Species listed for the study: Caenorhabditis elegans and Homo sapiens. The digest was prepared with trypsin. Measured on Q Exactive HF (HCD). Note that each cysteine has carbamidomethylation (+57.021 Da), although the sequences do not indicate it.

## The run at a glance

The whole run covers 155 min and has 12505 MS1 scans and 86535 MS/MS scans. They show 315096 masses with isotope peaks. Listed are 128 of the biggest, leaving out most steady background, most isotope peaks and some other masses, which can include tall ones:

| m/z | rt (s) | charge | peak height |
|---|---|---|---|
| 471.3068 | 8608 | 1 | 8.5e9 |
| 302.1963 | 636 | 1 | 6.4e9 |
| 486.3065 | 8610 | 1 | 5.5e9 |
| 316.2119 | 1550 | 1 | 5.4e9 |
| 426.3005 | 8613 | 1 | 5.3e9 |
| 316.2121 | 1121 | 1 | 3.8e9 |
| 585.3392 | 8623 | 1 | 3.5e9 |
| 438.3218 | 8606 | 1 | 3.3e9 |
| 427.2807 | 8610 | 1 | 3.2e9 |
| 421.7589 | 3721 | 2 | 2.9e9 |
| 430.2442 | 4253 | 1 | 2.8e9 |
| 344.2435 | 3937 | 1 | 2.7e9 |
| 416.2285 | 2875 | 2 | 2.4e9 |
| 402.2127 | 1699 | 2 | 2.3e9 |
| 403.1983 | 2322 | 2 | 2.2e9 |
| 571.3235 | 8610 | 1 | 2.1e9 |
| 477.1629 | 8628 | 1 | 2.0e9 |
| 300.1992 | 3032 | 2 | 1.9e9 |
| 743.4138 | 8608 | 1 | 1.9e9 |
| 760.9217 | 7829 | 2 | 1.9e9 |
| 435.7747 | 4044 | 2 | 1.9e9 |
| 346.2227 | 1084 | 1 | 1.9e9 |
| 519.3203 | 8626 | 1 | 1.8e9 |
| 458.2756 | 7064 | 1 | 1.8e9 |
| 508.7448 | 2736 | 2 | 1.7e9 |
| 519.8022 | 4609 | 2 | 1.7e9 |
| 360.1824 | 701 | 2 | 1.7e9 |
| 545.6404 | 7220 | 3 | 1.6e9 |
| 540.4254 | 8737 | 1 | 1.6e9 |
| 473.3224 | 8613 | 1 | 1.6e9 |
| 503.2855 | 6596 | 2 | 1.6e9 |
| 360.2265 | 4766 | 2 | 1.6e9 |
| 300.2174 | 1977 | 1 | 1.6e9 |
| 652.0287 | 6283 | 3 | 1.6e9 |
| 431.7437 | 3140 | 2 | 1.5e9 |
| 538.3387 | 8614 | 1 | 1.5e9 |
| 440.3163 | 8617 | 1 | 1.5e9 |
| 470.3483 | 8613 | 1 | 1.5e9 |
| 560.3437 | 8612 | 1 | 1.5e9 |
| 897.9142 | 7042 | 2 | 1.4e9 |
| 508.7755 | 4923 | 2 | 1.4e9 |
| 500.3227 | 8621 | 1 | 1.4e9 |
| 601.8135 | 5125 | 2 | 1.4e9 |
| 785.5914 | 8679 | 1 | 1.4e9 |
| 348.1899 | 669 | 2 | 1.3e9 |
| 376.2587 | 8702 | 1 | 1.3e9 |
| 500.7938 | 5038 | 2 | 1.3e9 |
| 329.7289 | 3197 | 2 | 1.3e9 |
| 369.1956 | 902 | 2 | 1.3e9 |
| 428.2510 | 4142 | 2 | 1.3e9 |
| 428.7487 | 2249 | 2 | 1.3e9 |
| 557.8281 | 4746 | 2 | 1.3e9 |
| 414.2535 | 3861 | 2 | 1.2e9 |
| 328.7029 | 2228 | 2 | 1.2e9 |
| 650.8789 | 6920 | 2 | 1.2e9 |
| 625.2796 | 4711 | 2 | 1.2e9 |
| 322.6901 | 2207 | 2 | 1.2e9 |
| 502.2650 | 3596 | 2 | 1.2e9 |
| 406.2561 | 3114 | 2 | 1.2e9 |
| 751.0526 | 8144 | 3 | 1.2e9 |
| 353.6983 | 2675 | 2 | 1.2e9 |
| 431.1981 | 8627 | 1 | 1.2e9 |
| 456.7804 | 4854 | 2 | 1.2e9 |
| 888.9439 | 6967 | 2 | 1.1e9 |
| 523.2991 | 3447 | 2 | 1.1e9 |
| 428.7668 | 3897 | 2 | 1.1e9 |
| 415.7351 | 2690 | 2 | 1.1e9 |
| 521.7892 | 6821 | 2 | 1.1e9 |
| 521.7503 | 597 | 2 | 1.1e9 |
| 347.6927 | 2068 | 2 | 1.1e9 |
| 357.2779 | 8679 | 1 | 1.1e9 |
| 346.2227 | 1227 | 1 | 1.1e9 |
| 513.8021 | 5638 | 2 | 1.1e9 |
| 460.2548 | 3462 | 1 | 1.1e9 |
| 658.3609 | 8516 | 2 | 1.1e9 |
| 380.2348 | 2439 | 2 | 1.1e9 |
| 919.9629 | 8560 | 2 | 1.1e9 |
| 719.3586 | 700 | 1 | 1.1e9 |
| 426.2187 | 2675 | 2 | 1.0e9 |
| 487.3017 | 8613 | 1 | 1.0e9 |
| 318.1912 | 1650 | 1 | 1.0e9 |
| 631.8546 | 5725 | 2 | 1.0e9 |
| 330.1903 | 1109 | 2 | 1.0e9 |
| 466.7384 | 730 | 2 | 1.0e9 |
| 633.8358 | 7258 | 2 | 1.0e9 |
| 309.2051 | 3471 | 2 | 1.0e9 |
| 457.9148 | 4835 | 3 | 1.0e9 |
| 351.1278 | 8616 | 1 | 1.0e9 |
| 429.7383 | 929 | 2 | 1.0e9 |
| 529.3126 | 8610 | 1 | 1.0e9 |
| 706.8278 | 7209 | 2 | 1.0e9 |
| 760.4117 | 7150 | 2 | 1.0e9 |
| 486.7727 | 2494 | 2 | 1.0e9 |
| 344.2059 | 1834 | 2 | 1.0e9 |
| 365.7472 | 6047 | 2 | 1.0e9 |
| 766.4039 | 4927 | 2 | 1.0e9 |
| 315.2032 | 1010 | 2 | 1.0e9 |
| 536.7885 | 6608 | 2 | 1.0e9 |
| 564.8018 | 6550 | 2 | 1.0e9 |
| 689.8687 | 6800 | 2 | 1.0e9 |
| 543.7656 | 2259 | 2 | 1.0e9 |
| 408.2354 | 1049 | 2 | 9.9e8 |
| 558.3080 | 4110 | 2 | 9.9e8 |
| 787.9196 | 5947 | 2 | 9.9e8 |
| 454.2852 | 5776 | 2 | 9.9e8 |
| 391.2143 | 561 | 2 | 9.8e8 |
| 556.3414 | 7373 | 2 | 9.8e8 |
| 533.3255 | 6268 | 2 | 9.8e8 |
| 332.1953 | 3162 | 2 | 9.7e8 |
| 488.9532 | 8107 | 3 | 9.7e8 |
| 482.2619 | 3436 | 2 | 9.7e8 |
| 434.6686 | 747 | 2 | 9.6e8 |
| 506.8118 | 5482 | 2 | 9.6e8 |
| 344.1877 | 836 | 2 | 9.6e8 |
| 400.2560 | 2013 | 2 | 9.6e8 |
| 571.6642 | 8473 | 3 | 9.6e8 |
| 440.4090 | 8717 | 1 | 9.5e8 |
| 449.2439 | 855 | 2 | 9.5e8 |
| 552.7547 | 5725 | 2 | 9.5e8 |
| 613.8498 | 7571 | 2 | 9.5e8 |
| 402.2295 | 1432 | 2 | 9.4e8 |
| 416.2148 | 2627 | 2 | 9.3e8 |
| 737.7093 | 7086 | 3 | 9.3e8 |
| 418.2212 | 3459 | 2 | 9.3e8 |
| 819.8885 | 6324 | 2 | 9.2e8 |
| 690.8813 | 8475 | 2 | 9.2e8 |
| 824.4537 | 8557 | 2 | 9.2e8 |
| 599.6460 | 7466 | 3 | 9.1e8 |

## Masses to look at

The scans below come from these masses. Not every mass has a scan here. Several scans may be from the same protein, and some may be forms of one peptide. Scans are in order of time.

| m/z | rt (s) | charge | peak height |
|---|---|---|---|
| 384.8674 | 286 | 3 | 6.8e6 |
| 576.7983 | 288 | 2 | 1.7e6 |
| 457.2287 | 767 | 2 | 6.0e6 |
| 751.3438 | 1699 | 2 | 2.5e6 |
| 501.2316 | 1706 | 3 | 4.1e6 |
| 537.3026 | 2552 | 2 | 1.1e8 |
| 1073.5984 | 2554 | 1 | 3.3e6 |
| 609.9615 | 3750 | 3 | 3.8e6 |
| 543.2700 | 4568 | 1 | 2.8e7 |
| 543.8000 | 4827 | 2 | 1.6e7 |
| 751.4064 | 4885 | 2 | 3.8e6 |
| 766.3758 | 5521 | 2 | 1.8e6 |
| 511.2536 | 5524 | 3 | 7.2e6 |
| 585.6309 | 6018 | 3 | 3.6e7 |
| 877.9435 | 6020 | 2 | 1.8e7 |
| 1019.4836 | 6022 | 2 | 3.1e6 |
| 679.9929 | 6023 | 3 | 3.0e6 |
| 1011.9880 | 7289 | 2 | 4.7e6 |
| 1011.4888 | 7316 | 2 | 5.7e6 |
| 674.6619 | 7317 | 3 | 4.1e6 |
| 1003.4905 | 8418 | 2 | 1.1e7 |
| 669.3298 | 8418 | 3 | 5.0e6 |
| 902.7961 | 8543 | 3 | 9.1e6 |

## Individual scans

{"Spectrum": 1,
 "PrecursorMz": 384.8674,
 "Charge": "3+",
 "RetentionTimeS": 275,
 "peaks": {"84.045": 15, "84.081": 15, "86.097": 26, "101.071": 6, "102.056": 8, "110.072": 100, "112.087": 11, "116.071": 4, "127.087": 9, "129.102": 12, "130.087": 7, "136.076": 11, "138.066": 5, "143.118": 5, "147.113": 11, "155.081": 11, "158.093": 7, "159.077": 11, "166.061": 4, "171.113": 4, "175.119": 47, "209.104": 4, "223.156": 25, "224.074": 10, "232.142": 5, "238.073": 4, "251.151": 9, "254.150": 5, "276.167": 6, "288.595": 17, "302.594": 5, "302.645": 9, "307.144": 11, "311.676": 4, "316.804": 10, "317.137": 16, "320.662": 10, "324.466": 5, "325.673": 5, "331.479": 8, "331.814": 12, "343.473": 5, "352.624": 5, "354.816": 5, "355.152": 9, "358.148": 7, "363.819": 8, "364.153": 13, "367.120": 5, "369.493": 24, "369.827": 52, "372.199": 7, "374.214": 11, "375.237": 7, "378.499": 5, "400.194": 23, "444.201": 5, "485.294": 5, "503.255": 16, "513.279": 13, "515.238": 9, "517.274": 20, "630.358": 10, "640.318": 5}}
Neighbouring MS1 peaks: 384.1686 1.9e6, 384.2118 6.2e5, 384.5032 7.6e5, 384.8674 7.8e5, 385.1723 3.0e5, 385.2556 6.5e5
Proposed peptide: RNEIHEAQR
Confidence: very strong, 99%
Annotated peaks:
84.05	immonium E-H2O
86.10	immonium L/I
101.07	immonium Q
102.06	immonium E
110.07	immonium H
112.09	immonium R-NH3
158.09	y1-NH3
175.12	y1
320.66	y5++
325.67	b5++
372.20	a3
374.21	y3
400.19	b3
503.26	y4
513.28	b4
640.32	y5

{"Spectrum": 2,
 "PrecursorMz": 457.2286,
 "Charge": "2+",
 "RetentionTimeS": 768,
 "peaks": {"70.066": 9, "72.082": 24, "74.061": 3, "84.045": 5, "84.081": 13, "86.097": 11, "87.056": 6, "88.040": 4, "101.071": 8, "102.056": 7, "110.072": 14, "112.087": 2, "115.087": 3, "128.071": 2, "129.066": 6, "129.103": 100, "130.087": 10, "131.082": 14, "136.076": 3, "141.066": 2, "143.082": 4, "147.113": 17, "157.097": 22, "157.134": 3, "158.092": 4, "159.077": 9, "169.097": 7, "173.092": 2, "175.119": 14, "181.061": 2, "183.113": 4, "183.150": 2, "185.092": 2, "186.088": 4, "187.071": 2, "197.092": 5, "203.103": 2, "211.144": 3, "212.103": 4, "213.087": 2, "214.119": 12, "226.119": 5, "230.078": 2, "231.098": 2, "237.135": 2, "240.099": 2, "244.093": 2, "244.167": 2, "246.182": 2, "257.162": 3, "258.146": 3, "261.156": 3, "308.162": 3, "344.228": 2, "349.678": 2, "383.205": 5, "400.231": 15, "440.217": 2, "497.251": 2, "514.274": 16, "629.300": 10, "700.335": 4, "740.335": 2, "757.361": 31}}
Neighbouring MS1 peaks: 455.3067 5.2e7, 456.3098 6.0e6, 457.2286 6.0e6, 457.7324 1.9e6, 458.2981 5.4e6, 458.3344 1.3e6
Proposed peptide: GVGADNPQR
Confidence: very strong, 99%
Annotated peaks:
70.07	immonium P
72.08	immonium V
84.05	immonium Q-NH3
87.06	immonium N
88.04	immonium D
101.07	immonium Q
112.09	immonium R-NH3
129.07	int. GA
129.10	a2
157.10	b2
158.09	y1-NH3
159.08	int. AD-CO
175.12	y1
187.07	int. AD
212.10	int. NP
214.12	b3
226.12	int. PQ
230.08	int. DN
244.09	int. GAD
383.21	y3-NH3
400.23	y3
497.25	y4-NH3
514.27	y4
629.30	y5
700.34	y6
740.34	y7-NH3
757.36	y7

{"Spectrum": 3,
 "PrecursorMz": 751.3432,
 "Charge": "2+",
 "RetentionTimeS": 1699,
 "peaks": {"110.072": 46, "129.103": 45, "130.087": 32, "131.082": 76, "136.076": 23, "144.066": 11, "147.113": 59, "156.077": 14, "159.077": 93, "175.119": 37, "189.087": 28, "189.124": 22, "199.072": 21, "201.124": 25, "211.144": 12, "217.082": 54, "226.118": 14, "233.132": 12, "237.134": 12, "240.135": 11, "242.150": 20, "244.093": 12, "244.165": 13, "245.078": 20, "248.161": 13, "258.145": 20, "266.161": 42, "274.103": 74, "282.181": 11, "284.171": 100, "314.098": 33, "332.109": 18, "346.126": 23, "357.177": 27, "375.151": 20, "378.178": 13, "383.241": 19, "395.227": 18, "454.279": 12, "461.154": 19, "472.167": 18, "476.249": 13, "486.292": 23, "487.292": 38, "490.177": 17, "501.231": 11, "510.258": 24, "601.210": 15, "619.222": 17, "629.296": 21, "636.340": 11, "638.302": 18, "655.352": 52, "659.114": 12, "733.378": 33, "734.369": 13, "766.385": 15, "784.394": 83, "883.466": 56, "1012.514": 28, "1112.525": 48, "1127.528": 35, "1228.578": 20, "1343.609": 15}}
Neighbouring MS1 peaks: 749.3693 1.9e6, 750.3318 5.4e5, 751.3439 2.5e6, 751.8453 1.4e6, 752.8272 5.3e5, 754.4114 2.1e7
Proposed peptide: SADTDEVESNAVHK
Confidence: very strong, 99%
Annotated peaks:
110.07	immonium H
129.10	y1-H2O
130.09	y1-NH3
131.08	a2
147.11	y1
159.08	b2
189.09	int. DT-CO
199.07	int. DT-H2O
217.08	int. DT
237.13	int. VH
245.08	int. DE
266.16	y2-H2O
274.10	b3
284.17	y2
314.10	int. DTD-H2O
332.11	int. DTD
346.13	int. TDE
375.15	b4
383.24	y3
454.28	y4
461.15	int. DTDE
472.17	b5-H2O
490.18	b5
601.21	b6-H2O
619.22	b6
655.35	y6
766.39	y7-H2O
784.39	y7
883.47	y8
1012.51	y9
1127.53	y10
1228.58	y11
1343.61	y12

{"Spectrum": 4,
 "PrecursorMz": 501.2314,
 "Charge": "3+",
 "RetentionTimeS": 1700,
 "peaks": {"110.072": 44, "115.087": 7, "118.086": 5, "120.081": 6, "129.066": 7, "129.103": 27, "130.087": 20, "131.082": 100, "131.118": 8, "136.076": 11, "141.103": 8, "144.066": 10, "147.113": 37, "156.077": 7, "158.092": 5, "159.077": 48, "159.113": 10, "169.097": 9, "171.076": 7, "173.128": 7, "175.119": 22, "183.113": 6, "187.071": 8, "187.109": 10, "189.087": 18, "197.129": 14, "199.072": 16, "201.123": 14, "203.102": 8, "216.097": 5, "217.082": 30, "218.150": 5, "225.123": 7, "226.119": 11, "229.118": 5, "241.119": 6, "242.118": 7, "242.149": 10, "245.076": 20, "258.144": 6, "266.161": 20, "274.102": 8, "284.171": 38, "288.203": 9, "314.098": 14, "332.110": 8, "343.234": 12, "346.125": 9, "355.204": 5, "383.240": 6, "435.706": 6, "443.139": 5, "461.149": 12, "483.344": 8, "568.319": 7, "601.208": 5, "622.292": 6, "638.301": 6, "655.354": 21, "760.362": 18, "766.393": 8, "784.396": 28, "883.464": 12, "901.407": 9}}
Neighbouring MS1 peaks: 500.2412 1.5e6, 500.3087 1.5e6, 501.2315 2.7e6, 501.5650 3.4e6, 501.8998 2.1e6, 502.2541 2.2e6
Same neutral mass as scan 3, at another charge and at about the same time. Recurring here: scan 3's b2, b3, y1, y2, y3, y6, y7 and y8.
Proposed peptide: SADTDEVESNAVHK
Confidence: very strong, 99%
Annotated peaks:
110.07	immonium H
129.10	y1-H2O
130.09	y1-NH3
131.08	a2
147.11	y1
159.08	b2
187.07	int. AD
189.09	int. DT-CO
199.07	int. DT-H2O
201.12	int. EV-CO
217.08	int. DT
229.12	int. EV
245.08	int. DE
266.16	y2-H2O
274.10	b3
284.17	y2
314.10	int. DTD-H2O
332.11	int. DTD
346.13	int. TDE
383.24	y3
461.15	int. DTDE
568.32	y5
601.21	b6-H2O
655.35	y6
784.40	y7
883.46	y8

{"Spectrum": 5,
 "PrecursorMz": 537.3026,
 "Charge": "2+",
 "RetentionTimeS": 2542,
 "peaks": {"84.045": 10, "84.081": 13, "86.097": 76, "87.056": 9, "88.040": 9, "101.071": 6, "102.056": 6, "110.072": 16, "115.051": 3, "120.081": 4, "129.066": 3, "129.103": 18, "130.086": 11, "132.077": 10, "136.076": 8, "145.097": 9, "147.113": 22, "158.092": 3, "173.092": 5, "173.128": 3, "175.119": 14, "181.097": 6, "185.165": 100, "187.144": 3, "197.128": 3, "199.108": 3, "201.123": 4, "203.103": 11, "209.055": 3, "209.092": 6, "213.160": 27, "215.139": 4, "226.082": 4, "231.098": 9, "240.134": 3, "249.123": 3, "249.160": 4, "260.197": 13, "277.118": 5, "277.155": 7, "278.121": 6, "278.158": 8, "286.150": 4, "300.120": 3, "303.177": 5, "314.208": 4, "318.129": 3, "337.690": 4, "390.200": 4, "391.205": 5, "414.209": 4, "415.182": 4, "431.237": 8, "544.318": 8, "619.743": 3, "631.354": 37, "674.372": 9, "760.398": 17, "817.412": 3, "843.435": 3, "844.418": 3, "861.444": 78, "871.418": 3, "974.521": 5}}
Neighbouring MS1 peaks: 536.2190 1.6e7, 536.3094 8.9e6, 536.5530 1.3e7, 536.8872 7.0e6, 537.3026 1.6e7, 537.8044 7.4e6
Proposed peptide: VITESIQQR
Confidence: very strong, 99%
Annotated peaks:
84.05	immonium E-H2O
86.10	immonium L/I
101.07	immonium Q
102.06	immonium E
158.09	y1-NH3
173.13	int. SI-CO
175.12	y1
185.17	a2
187.14	int. IT-CO
197.13	int. IT-H2O
201.12	int. SI
203.10	int. TE-CO
213.16	b2
215.14	int. IT
231.10	int. TE
286.15	y2-NH3
300.12	int. TES-H2O
303.18	y2
314.21	b3
318.13	int. TES
414.21	y3-NH3
431.24	y3
544.32	y4
631.35	y5
760.40	y6
843.44	y7-H2O
844.42	y7-NH3
861.44	y7
974.52	y8

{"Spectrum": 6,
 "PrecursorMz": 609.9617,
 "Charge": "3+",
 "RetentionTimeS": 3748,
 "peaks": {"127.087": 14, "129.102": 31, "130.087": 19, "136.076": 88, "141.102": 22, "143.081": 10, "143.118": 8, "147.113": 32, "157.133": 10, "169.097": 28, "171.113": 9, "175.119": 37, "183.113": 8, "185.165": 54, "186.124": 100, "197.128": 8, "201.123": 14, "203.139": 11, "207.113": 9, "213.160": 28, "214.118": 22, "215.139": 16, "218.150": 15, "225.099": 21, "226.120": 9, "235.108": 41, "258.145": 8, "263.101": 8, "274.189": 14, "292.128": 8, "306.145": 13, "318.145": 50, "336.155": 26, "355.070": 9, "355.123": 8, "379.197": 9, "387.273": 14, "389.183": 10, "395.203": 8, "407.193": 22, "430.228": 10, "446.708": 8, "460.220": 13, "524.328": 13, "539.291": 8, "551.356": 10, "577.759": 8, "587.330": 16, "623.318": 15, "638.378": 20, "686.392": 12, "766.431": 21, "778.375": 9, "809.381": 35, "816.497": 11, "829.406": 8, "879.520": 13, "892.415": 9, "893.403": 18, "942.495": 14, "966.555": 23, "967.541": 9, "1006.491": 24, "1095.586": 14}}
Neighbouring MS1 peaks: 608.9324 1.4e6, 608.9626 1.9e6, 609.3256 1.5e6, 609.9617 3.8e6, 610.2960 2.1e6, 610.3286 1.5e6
Proposed peptide: NVEENM[Oxidation]ESLQNHLVR
Confidence: very strong, 99%
Annotated peaks:
175.12	y1
186.12	a2
214.12	b2
274.19	y2
387.27	y3
524.33	y4
539.29	y9-H2O++
638.38	y5
766.43	y6
879.52	y7
966.56	y8
1095.59	y9

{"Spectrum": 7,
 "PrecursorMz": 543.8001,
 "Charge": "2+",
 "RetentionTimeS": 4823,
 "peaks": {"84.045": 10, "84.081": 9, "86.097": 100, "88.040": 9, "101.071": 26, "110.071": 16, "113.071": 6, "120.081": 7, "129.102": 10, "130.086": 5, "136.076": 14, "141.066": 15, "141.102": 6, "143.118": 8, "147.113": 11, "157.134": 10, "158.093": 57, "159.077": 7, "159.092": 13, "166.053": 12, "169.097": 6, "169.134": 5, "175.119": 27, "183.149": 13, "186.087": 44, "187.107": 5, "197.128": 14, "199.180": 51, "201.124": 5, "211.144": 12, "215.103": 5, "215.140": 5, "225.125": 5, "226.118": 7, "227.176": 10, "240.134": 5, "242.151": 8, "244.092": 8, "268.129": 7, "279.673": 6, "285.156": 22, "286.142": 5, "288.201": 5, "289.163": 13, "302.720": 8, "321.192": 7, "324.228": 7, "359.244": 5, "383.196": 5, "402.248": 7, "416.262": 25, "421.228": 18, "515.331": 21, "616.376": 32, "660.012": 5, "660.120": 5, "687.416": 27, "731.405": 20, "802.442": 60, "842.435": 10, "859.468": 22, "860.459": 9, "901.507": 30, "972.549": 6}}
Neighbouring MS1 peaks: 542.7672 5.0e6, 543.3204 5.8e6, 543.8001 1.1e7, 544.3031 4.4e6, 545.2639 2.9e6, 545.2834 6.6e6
Proposed peptide: NAVDATLLGGR
Confidence: very strong, 99%
Annotated peaks:
86.10	immonium L/I
88.04	immonium D
158.09	a2
175.12	y1
186.09	b2
187.11	int. VD-CO
197.13	int. TL-H2O
199.18	int. LL-CO
215.10	int. VD
215.14	int. TL
227.18	int. LL
268.13	b3-NH3
285.16	b3
286.14	int. AVD
289.16	y3
402.25	y4
515.33	y5
616.38	y6
687.42	y7
802.44	y8
901.51	y9
972.55	y10

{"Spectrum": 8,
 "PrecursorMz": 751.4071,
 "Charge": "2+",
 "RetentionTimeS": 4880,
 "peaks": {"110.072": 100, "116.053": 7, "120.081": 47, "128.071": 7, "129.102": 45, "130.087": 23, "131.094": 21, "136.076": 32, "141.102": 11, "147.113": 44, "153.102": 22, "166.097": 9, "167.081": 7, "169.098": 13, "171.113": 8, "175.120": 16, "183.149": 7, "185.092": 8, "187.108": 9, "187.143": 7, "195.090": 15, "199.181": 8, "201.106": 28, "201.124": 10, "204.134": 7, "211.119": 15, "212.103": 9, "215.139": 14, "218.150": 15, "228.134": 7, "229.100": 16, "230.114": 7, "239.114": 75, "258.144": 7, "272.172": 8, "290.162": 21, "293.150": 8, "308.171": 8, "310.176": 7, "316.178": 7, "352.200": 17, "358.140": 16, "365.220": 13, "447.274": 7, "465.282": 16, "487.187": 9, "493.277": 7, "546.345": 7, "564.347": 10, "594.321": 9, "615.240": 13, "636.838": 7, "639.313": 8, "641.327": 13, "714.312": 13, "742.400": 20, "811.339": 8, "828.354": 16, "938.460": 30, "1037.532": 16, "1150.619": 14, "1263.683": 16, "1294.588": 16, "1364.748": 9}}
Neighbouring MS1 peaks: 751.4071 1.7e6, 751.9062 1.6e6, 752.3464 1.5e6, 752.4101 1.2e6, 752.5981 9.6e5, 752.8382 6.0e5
Proposed peptide: HTLLVGESATQFAK
Confidence: very strong, 99%
Annotated peaks:
110.07	immonium H
120.08	immonium F
129.10	y1-H2O
130.09	y1-NH3
147.11	y1
187.14	int. TL-CO
201.12	y2-NH3
211.12	a2
212.10	int. TQ-H2O
215.14	int. TL
218.15	y2
230.11	int. TQ
239.11	b2
352.20	b3
365.22	y3
447.27	b4-H2O
465.28	b4
493.28	y4
546.35	b5-H2O
564.35	b5
594.32	y5
742.40	prec-H2O++
938.46	y9
1037.53	y10
1150.62	y11
1263.68	y12
1364.75	y13

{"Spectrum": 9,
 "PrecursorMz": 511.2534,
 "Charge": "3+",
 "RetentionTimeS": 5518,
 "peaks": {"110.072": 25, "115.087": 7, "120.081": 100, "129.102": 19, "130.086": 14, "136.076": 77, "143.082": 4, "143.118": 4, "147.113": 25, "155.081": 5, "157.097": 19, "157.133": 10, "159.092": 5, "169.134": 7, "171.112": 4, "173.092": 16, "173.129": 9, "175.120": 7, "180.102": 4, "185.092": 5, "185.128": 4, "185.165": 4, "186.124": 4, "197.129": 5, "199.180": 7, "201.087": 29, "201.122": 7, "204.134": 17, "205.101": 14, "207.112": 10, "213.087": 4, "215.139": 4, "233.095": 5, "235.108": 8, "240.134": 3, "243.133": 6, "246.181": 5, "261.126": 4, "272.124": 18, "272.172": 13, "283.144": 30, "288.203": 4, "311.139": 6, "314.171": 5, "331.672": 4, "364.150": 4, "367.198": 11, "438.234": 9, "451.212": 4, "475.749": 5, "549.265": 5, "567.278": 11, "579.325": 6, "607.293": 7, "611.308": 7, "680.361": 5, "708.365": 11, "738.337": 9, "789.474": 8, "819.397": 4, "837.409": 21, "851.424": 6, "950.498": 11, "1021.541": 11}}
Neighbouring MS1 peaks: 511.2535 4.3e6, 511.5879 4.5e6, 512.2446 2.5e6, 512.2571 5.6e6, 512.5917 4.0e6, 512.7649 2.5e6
Proposed peptide: FYAEALEEERFK
Confidence: very strong, 99%
Annotated peaks:
120.08	immonium F
129.10	y1-H2O
130.09	y1-NH3
136.08	immonium Y
147.11	y1
157.13	int. AL-CO
173.09	int. AE-CO
185.13	int. AL
201.09	int. AE
207.11	int. YA-CO
215.14	int. LE-CO
235.11	int. YA
243.13	int. LE
272.12	int. AEA
283.14	a2
311.14	b2
314.17	int. EAL
364.15	int. YAE
475.75	y7++
567.28	y9-NH3++
579.33	y4
611.31	y10++
708.37	y5
819.40	y6-H2O
837.41	y6
950.50	y7

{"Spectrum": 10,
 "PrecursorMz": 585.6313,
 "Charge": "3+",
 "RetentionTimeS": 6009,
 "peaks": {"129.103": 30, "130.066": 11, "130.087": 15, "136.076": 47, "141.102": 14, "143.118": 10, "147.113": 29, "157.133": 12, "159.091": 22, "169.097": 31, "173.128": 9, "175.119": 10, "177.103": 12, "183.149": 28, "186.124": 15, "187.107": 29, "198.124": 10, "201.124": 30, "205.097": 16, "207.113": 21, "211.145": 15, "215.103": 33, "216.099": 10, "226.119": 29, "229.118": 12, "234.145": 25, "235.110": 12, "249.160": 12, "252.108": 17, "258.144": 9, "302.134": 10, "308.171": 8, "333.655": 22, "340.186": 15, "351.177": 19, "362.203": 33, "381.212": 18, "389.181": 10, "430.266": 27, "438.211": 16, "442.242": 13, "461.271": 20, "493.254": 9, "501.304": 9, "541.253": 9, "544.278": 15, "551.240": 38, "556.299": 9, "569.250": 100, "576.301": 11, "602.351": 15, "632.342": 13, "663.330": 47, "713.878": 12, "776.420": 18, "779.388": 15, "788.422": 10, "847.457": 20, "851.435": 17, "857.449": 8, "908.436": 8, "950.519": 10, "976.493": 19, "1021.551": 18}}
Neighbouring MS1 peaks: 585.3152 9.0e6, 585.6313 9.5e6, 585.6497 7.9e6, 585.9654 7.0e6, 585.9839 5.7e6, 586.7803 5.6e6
Proposed peptide: HNVSMPIEAISDVSQK
Confidence: very strong, 99%
Annotated peaks:
129.10	y1-H2O
130.09	y1-NH3
147.11	y1
252.11	b2
258.14	y2-NH3
302.13	int. SDV
333.66	b6++
340.19	int. PIE
351.18	b3
362.20	y3
438.21	b4
461.27	y4
541.25	a5
551.24	b5-H2O
569.25	b5
576.30	y5
663.33	y6
776.42	y7
779.39	b7
847.46	y8
908.44	b8
976.49	y9

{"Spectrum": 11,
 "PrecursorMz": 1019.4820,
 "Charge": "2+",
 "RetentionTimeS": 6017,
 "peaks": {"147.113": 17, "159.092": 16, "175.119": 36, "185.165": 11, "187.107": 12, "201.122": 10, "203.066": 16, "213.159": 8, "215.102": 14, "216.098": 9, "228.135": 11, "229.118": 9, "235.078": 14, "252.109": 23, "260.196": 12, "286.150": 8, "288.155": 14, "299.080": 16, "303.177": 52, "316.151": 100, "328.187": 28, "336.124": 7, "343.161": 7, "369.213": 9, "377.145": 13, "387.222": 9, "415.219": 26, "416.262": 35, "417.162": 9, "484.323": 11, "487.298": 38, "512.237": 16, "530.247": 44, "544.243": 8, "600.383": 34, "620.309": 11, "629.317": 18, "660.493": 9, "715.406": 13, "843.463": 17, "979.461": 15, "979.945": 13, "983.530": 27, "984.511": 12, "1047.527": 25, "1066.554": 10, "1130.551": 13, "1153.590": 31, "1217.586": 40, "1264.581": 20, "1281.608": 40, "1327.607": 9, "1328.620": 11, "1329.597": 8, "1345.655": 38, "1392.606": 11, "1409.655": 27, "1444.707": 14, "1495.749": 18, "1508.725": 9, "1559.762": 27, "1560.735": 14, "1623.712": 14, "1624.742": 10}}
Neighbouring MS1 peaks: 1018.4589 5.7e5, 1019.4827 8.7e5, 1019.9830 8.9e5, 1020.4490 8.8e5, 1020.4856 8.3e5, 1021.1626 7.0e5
Proposed peptide: SDLVDVQSM[Oxidation]GM[Oxidation]QDLAIQR
Confidence: very strong, 99%
Annotated peaks:
175.12	y1
185.17	int. LV-CO
187.11	int. VD-CO
201.12	int. DL-CO
203.07	b2
213.16	int. LV
215.10	int. VD
216.10	int. QS
228.14	int. VQ
229.12	int. DL
286.15	y2-NH3
288.16	a3
303.18	y2
316.15	b3
328.19	int. DLV
343.16	int. DVQ
387.22	a4
415.22	b4
416.26	y3
487.30	y4
512.24	b5-H2O
530.25	b5
600.38	y5
629.32	b6
715.41	y6
843.46	y7
983.53	y9-CH4SO
1047.53	y9
1217.59	y11-CH4SO
1264.58	y11-NH3
1281.61	y11
1345.66	y12-CH4SO
1392.61	y12-NH3
1409.66	y12
1508.73	y13

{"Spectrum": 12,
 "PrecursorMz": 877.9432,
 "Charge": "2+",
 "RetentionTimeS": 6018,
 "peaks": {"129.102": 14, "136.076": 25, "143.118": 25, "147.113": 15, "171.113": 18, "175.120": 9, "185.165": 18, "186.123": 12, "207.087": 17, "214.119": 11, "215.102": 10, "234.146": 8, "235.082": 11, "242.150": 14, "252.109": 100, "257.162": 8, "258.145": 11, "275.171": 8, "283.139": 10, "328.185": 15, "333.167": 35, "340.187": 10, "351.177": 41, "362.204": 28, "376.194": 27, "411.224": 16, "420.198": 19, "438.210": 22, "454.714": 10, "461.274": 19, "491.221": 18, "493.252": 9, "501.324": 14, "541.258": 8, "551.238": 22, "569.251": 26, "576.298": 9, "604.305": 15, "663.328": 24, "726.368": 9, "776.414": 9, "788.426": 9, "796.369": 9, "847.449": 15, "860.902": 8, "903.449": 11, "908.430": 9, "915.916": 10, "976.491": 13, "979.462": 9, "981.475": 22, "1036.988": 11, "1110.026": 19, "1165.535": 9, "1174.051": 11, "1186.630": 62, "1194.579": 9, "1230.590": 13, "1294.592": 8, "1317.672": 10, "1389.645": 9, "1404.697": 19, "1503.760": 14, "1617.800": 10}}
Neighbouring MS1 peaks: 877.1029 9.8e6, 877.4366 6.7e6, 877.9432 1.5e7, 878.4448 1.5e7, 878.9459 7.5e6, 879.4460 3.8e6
Same neutral mass as scan 10, at another charge and at about the same time. Recurring here: scan 10's y1, y3, y4, y5, y6, y7, y8 and y9.
Proposed peptide: HNVSMPIEAISDVSQK
Confidence: very strong, 99%
Annotated peaks:
129.10	y1-H2O
147.11	y1
186.12	int. NV-CO
214.12	int. NV
215.10	int. DV
235.08	b2-NH3
252.11	b2
257.16	y2-H2O
258.15	y2-NH3
275.17	y2
333.17	b3-H2O
340.19	int. PIE
351.18	b3
362.20	y3
411.22	int. PIEA
420.20	b4-H2O
438.21	b4
454.71	b8++
461.27	y4
541.26	a5
551.24	b5-H2O
569.25	b5
576.30	y5
663.33	y6
776.41	y7
796.37	b15-NH3++
847.45	y8
908.43	b8
976.49	y9
979.46	b9
1186.63	y11
1294.59	b12
1317.67	y12
1404.70	y13
1503.76	y14
1617.80	y15

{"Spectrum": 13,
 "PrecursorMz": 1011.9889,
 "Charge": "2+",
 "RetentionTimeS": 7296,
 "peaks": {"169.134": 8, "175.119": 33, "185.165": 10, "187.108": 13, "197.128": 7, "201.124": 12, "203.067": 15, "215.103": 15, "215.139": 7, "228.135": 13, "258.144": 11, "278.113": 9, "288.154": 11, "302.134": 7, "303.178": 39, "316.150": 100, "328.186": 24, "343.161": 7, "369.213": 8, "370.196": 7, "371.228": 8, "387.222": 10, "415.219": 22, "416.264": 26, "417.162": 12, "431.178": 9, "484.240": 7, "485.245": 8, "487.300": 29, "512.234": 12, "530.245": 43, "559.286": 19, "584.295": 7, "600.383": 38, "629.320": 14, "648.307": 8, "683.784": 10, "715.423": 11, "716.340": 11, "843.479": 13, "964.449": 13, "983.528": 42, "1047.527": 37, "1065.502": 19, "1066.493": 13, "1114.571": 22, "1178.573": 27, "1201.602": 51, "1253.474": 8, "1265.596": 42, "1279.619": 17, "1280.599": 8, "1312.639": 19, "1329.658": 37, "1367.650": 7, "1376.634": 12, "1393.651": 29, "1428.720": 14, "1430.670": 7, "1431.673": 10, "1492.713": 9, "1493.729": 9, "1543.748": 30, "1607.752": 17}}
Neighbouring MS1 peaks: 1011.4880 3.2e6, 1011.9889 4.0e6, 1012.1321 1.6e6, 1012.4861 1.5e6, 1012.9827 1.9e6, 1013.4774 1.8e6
Proposed peptide: SDLVDVQSMGM[Oxidation]QDLAIQR via the M+1 peak
Confidence: very strong, 99%
Annotated peaks:
175.12	y1
187.11	int. VD-CO
203.07	b2
215.10	int. VD
228.14	int. VQ
288.15	a3
303.18	y2
316.15	b3
328.19	int. DLV
343.16	int. DVQ
387.22	a4
415.22	b4
416.26	y3
487.30	y4
512.23	b5-H2O
530.25	b5
600.38	y5
629.32	b6
843.48	y7
983.53	y9-CH4SO
1047.53	y9
1114.57	y10-CH4SO
1178.57	y10
1201.60	y11-CH4SO
1265.60	y11
1329.66	y12-CH4SO
1376.63	y12-NH3
1393.65	y12
1428.72	y13-CH4SO
1492.71	y13
1493.73	y13 isotope
1543.75	y14-CH4SO
1607.75	y14

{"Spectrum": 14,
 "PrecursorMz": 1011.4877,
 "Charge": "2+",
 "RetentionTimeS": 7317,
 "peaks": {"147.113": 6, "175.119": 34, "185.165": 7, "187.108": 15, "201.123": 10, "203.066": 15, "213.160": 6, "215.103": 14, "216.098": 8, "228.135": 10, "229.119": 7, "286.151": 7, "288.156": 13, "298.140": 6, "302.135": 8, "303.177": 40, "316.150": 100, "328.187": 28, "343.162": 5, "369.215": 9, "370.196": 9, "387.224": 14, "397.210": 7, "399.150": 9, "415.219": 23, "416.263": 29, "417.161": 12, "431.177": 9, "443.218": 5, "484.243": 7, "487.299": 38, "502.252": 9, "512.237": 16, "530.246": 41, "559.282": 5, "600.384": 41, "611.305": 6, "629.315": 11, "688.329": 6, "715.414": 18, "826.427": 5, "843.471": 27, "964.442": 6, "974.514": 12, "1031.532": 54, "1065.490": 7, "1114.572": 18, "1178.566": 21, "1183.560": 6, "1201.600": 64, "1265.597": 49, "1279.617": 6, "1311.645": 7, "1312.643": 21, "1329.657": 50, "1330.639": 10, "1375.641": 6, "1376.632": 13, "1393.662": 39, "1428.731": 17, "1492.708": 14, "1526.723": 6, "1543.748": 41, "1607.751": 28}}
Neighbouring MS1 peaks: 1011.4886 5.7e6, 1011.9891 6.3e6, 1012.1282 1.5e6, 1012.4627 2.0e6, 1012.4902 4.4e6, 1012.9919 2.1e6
Against scan 11, the neutral mass is about 15.99 Da lighter. Shared peaks include scan 11's b6, y1, y2, y3, y4, y5, y6 and y7. Shifted by that mass: that scan's y9 to 1031.53, y11 to 1265.60, y12 to 1393.66.
Proposed peptide: SDLVDVQSM[Oxidation]GMQDLAIQR
Confidence: very strong, 99%
Annotated peaks:
175.12	y1
185.17	int. LV-CO
187.11	int. VD-CO
201.12	int. DL-CO
203.07	b2
213.16	int. LV
215.10	int. VD
216.10	int. QS
228.14	int. VQ
229.12	int. DL
286.15	y2-NH3
288.16	a3
298.14	b3-H2O
303.18	y2
316.15	b3
328.19	int. DLV
343.16	int. DVQ
387.22	a4
397.21	b4-H2O
415.22	b4
416.26	y3
443.22	int. DLVD
487.30	y4
502.25	a5
512.24	b5-H2O
530.25	b5
600.38	y5
611.31	b6-H2O
629.32	b6
688.33	y12-H2O++
715.41	y6
843.47	y7
974.51	y8
1031.53	y9
1114.57	y10-CH4SO
1178.57	y10
1201.60	y11-CH4SO
1265.60	y11
1329.66	y12-CH4SO
1375.64	y12-H2O
1376.63	y12-NH3
1393.66	y12
1428.73	y13-CH4SO
1543.75	y14-CH4SO
1607.75	y14

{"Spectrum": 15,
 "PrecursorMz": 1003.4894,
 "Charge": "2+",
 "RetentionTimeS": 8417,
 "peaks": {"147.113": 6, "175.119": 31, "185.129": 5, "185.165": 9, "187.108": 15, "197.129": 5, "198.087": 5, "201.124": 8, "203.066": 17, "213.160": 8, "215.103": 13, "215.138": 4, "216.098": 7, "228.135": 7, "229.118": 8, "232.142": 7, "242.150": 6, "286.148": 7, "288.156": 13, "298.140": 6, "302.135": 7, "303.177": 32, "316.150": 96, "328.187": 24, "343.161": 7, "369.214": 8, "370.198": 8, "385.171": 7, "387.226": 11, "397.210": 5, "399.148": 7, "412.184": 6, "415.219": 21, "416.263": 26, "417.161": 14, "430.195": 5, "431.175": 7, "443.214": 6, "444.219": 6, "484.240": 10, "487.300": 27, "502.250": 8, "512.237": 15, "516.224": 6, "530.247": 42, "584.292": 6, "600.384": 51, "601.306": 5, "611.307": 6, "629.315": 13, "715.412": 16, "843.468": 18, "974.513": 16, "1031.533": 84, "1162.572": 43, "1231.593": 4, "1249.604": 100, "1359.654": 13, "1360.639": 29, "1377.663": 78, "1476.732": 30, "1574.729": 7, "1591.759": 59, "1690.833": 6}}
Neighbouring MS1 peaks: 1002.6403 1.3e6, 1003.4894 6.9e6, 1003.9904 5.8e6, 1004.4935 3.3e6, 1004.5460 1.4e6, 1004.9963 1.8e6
Compared with scan 14, this peptide measures about 16.00 Da lighter. Recurring here: scan 14's y2, y3, y4, y5, y6, y7, y8 and y9. Moved by the same mass: scan 14's y10 to 1162.57, y11 to 1249.60, y12 to 1377.66, y14 to 1591.76.
Proposed peptide: SDLVDVQSMGMQDLAIQR
Confidence: very strong, 99%
Annotated peaks:
175.12	y1
185.13	int. LA
185.17	int. LV-CO
187.11	int. VD-CO
198.09	int. QS-H2O
201.12	int. DL-CO
203.07	b2
213.16	int. LV
215.10	int. VD
216.10	int. QS
228.14	int. VQ
229.12	int. DL
242.15	int. IQ
286.15	y2-NH3
288.16	a3
298.14	b3-H2O
303.18	y2
316.15	b3
328.19	int. DLV
343.16	int. DVQ
387.23	a4
397.21	b4-H2O
415.22	b4
416.26	y3
430.20	int. DVQS
443.21	int. DLVD
487.30	y4
502.25	a5
512.24	b5-H2O
530.25	b5
600.38	y5
611.31	b6-H2O
629.32	b6
715.41	y6
843.47	y7
974.51	y8
1031.53	y9
1162.57	y10
1231.59	y11-H2O
1249.60	y11
1359.65	y12-H2O
1360.64	y12-NH3
1377.66	y12
1476.73	y13
1574.73	y14-NH3
1591.76	y14
1690.83	y15

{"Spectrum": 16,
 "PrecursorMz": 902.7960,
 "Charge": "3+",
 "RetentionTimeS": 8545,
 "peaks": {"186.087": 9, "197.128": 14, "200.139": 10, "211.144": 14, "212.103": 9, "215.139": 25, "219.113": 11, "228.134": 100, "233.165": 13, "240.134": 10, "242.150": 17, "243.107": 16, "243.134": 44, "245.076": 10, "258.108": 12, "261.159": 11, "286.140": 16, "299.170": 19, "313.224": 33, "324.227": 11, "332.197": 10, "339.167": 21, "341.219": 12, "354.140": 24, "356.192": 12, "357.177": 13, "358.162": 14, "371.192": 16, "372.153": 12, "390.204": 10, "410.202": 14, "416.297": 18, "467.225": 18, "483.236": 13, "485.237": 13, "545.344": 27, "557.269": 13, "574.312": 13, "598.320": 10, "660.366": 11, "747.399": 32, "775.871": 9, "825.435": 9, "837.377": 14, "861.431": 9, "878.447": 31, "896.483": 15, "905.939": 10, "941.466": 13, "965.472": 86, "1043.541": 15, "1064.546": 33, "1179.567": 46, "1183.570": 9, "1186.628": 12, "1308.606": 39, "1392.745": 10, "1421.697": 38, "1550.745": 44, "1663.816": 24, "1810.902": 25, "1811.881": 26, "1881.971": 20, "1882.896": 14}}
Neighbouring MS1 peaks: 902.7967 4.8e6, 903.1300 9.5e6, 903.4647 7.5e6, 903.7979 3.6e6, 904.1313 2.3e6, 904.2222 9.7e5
Proposed peptide: VGAIEQNLAFLELEDVSMSDELRK
Confidence: very strong, 99%
Annotated peaks:
200.14	a3
215.14	int. IE-CO
219.11	int. AF
228.13	b3
233.17	int. FL-CO
242.15	int. GAI
243.11	int. QN
243.13	int. IE
245.08	int. ED
258.11	int. EQ
261.16	int. FL
299.17	int. NLA
313.22	a4
332.20	int. LAF
341.22	b4
354.14	int. EQN-H2O
356.19	int. QNL
358.16	int. LED
371.19	int. IEQ
372.15	int. EQN
390.20	int. FLE
416.30	y3
483.24	y8++
485.24	int. IEQN
545.34	y4
598.32	b6
660.37	y5
747.40	y6
775.87	y13++
825.44	b8
878.45	y7
896.48	b9
905.94	y15++
941.47	y16++
965.47	y8
1043.54	b10
1064.55	y9
1179.57	y10
1183.57	y20++
1308.61	y11
1421.70	y12
1550.75	y13
1663.82	y14
1810.90	y15
1811.88	b17-NH3

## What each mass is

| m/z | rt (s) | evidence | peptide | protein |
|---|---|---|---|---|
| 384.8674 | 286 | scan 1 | RNEIHEAQR | Protein containing ALS2cr12 (ALS2CR12) signature (Q22882) |
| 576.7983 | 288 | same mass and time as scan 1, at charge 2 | RNEIHEAQR | Protein containing ALS2cr12 (ALS2CR12) signature (Q22882) |
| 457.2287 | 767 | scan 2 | GVGADNPQR | C15H9.4 |
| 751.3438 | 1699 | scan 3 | SADTDEVESNAVHK | C15H9.4 |
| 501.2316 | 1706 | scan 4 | SADTDEVESNAVHK | C15H9.4 |
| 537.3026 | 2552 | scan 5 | VITESIQQR | Protein containing ALS2cr12 (ALS2CR12) signature (Q22882) |
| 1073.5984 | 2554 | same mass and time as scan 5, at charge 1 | VITESIQQR | Protein containing ALS2cr12 (ALS2CR12) signature (Q22882) |
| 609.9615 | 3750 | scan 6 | NVEENM[Oxidation]ESLQNHLVR | C15H9.4 |
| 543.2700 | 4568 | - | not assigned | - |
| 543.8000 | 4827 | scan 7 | NAVDATLLGGR | R04B3.2 |
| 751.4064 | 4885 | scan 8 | HTLLVGESATQFAK | R04B3.2 |
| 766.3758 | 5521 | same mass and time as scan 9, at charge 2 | FYAEALEEERFK | C15H9.4 |
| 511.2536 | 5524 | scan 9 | FYAEALEEERFK | C15H9.4 |
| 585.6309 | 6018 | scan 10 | HNVSMPIEAISDVSQK | Protein containing ALS2cr12 (ALS2CR12) signature (Q22882) |
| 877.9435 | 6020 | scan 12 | HNVSMPIEAISDVSQK | Protein containing ALS2cr12 (ALS2CR12) signature (Q22882) |
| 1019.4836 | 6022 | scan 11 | SDLVDVQSM[Oxidation]GM[Oxidation]QDLAIQR | Protein containing ALS2cr12 (ALS2CR12) signature (Q22882) |
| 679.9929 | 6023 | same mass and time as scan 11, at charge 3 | SDLVDVQSM[Oxidation]GM[Oxidation]QDLAIQR | Protein containing ALS2cr12 (ALS2CR12) signature (Q22882) |
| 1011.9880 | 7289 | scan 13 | SDLVDVQSMGM[Oxidation]QDLAIQR via the M+1 peak | Protein containing ALS2cr12 (ALS2CR12) signature (Q22882) |
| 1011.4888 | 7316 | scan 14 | SDLVDVQSM[Oxidation]GMQDLAIQR | Protein containing ALS2cr12 (ALS2CR12) signature (Q22882) |
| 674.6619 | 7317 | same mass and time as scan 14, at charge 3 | SDLVDVQSM[Oxidation]GMQDLAIQR | Protein containing ALS2cr12 (ALS2CR12) signature (Q22882) |
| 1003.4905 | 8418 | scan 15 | SDLVDVQSMGMQDLAIQR | Protein containing ALS2cr12 (ALS2CR12) signature (Q22882) |
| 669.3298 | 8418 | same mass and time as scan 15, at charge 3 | SDLVDVQSMGMQDLAIQR | Protein containing ALS2cr12 (ALS2CR12) signature (Q22882) |
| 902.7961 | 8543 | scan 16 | VGAIEQNLAFLELEDVSMSDELRK | Protein containing ALS2cr12 (ALS2CR12) signature (Q22882) |

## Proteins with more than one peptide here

- Scans 1, 5, 10, 11, 12, 13, 14, 15 and 16: 5 peptides of Protein containing ALS2cr12 (ALS2CR12) signature (B0507.8, Q22882). These scans cover residues 167-175, 198-215, 288-311 and 367-391 of its 396 residues.
- Scans 2, 3, 4, 6 and 9: 4 peptides of Transmembrane and coiled-coil domains protein 2 (C15H9.4, Q18025). These scans cover residues 64-72, 180-193, 304-315 and 357-371 of its 467 residues.
- Scans 7 and 8: 2 peptides of Putative N(4)-(beta-N-acetylglucosaminyl)-L-asparaginase (R04B3.2, Q21697). These scans cover residues 41-51 and 122-135 of its 363 residues.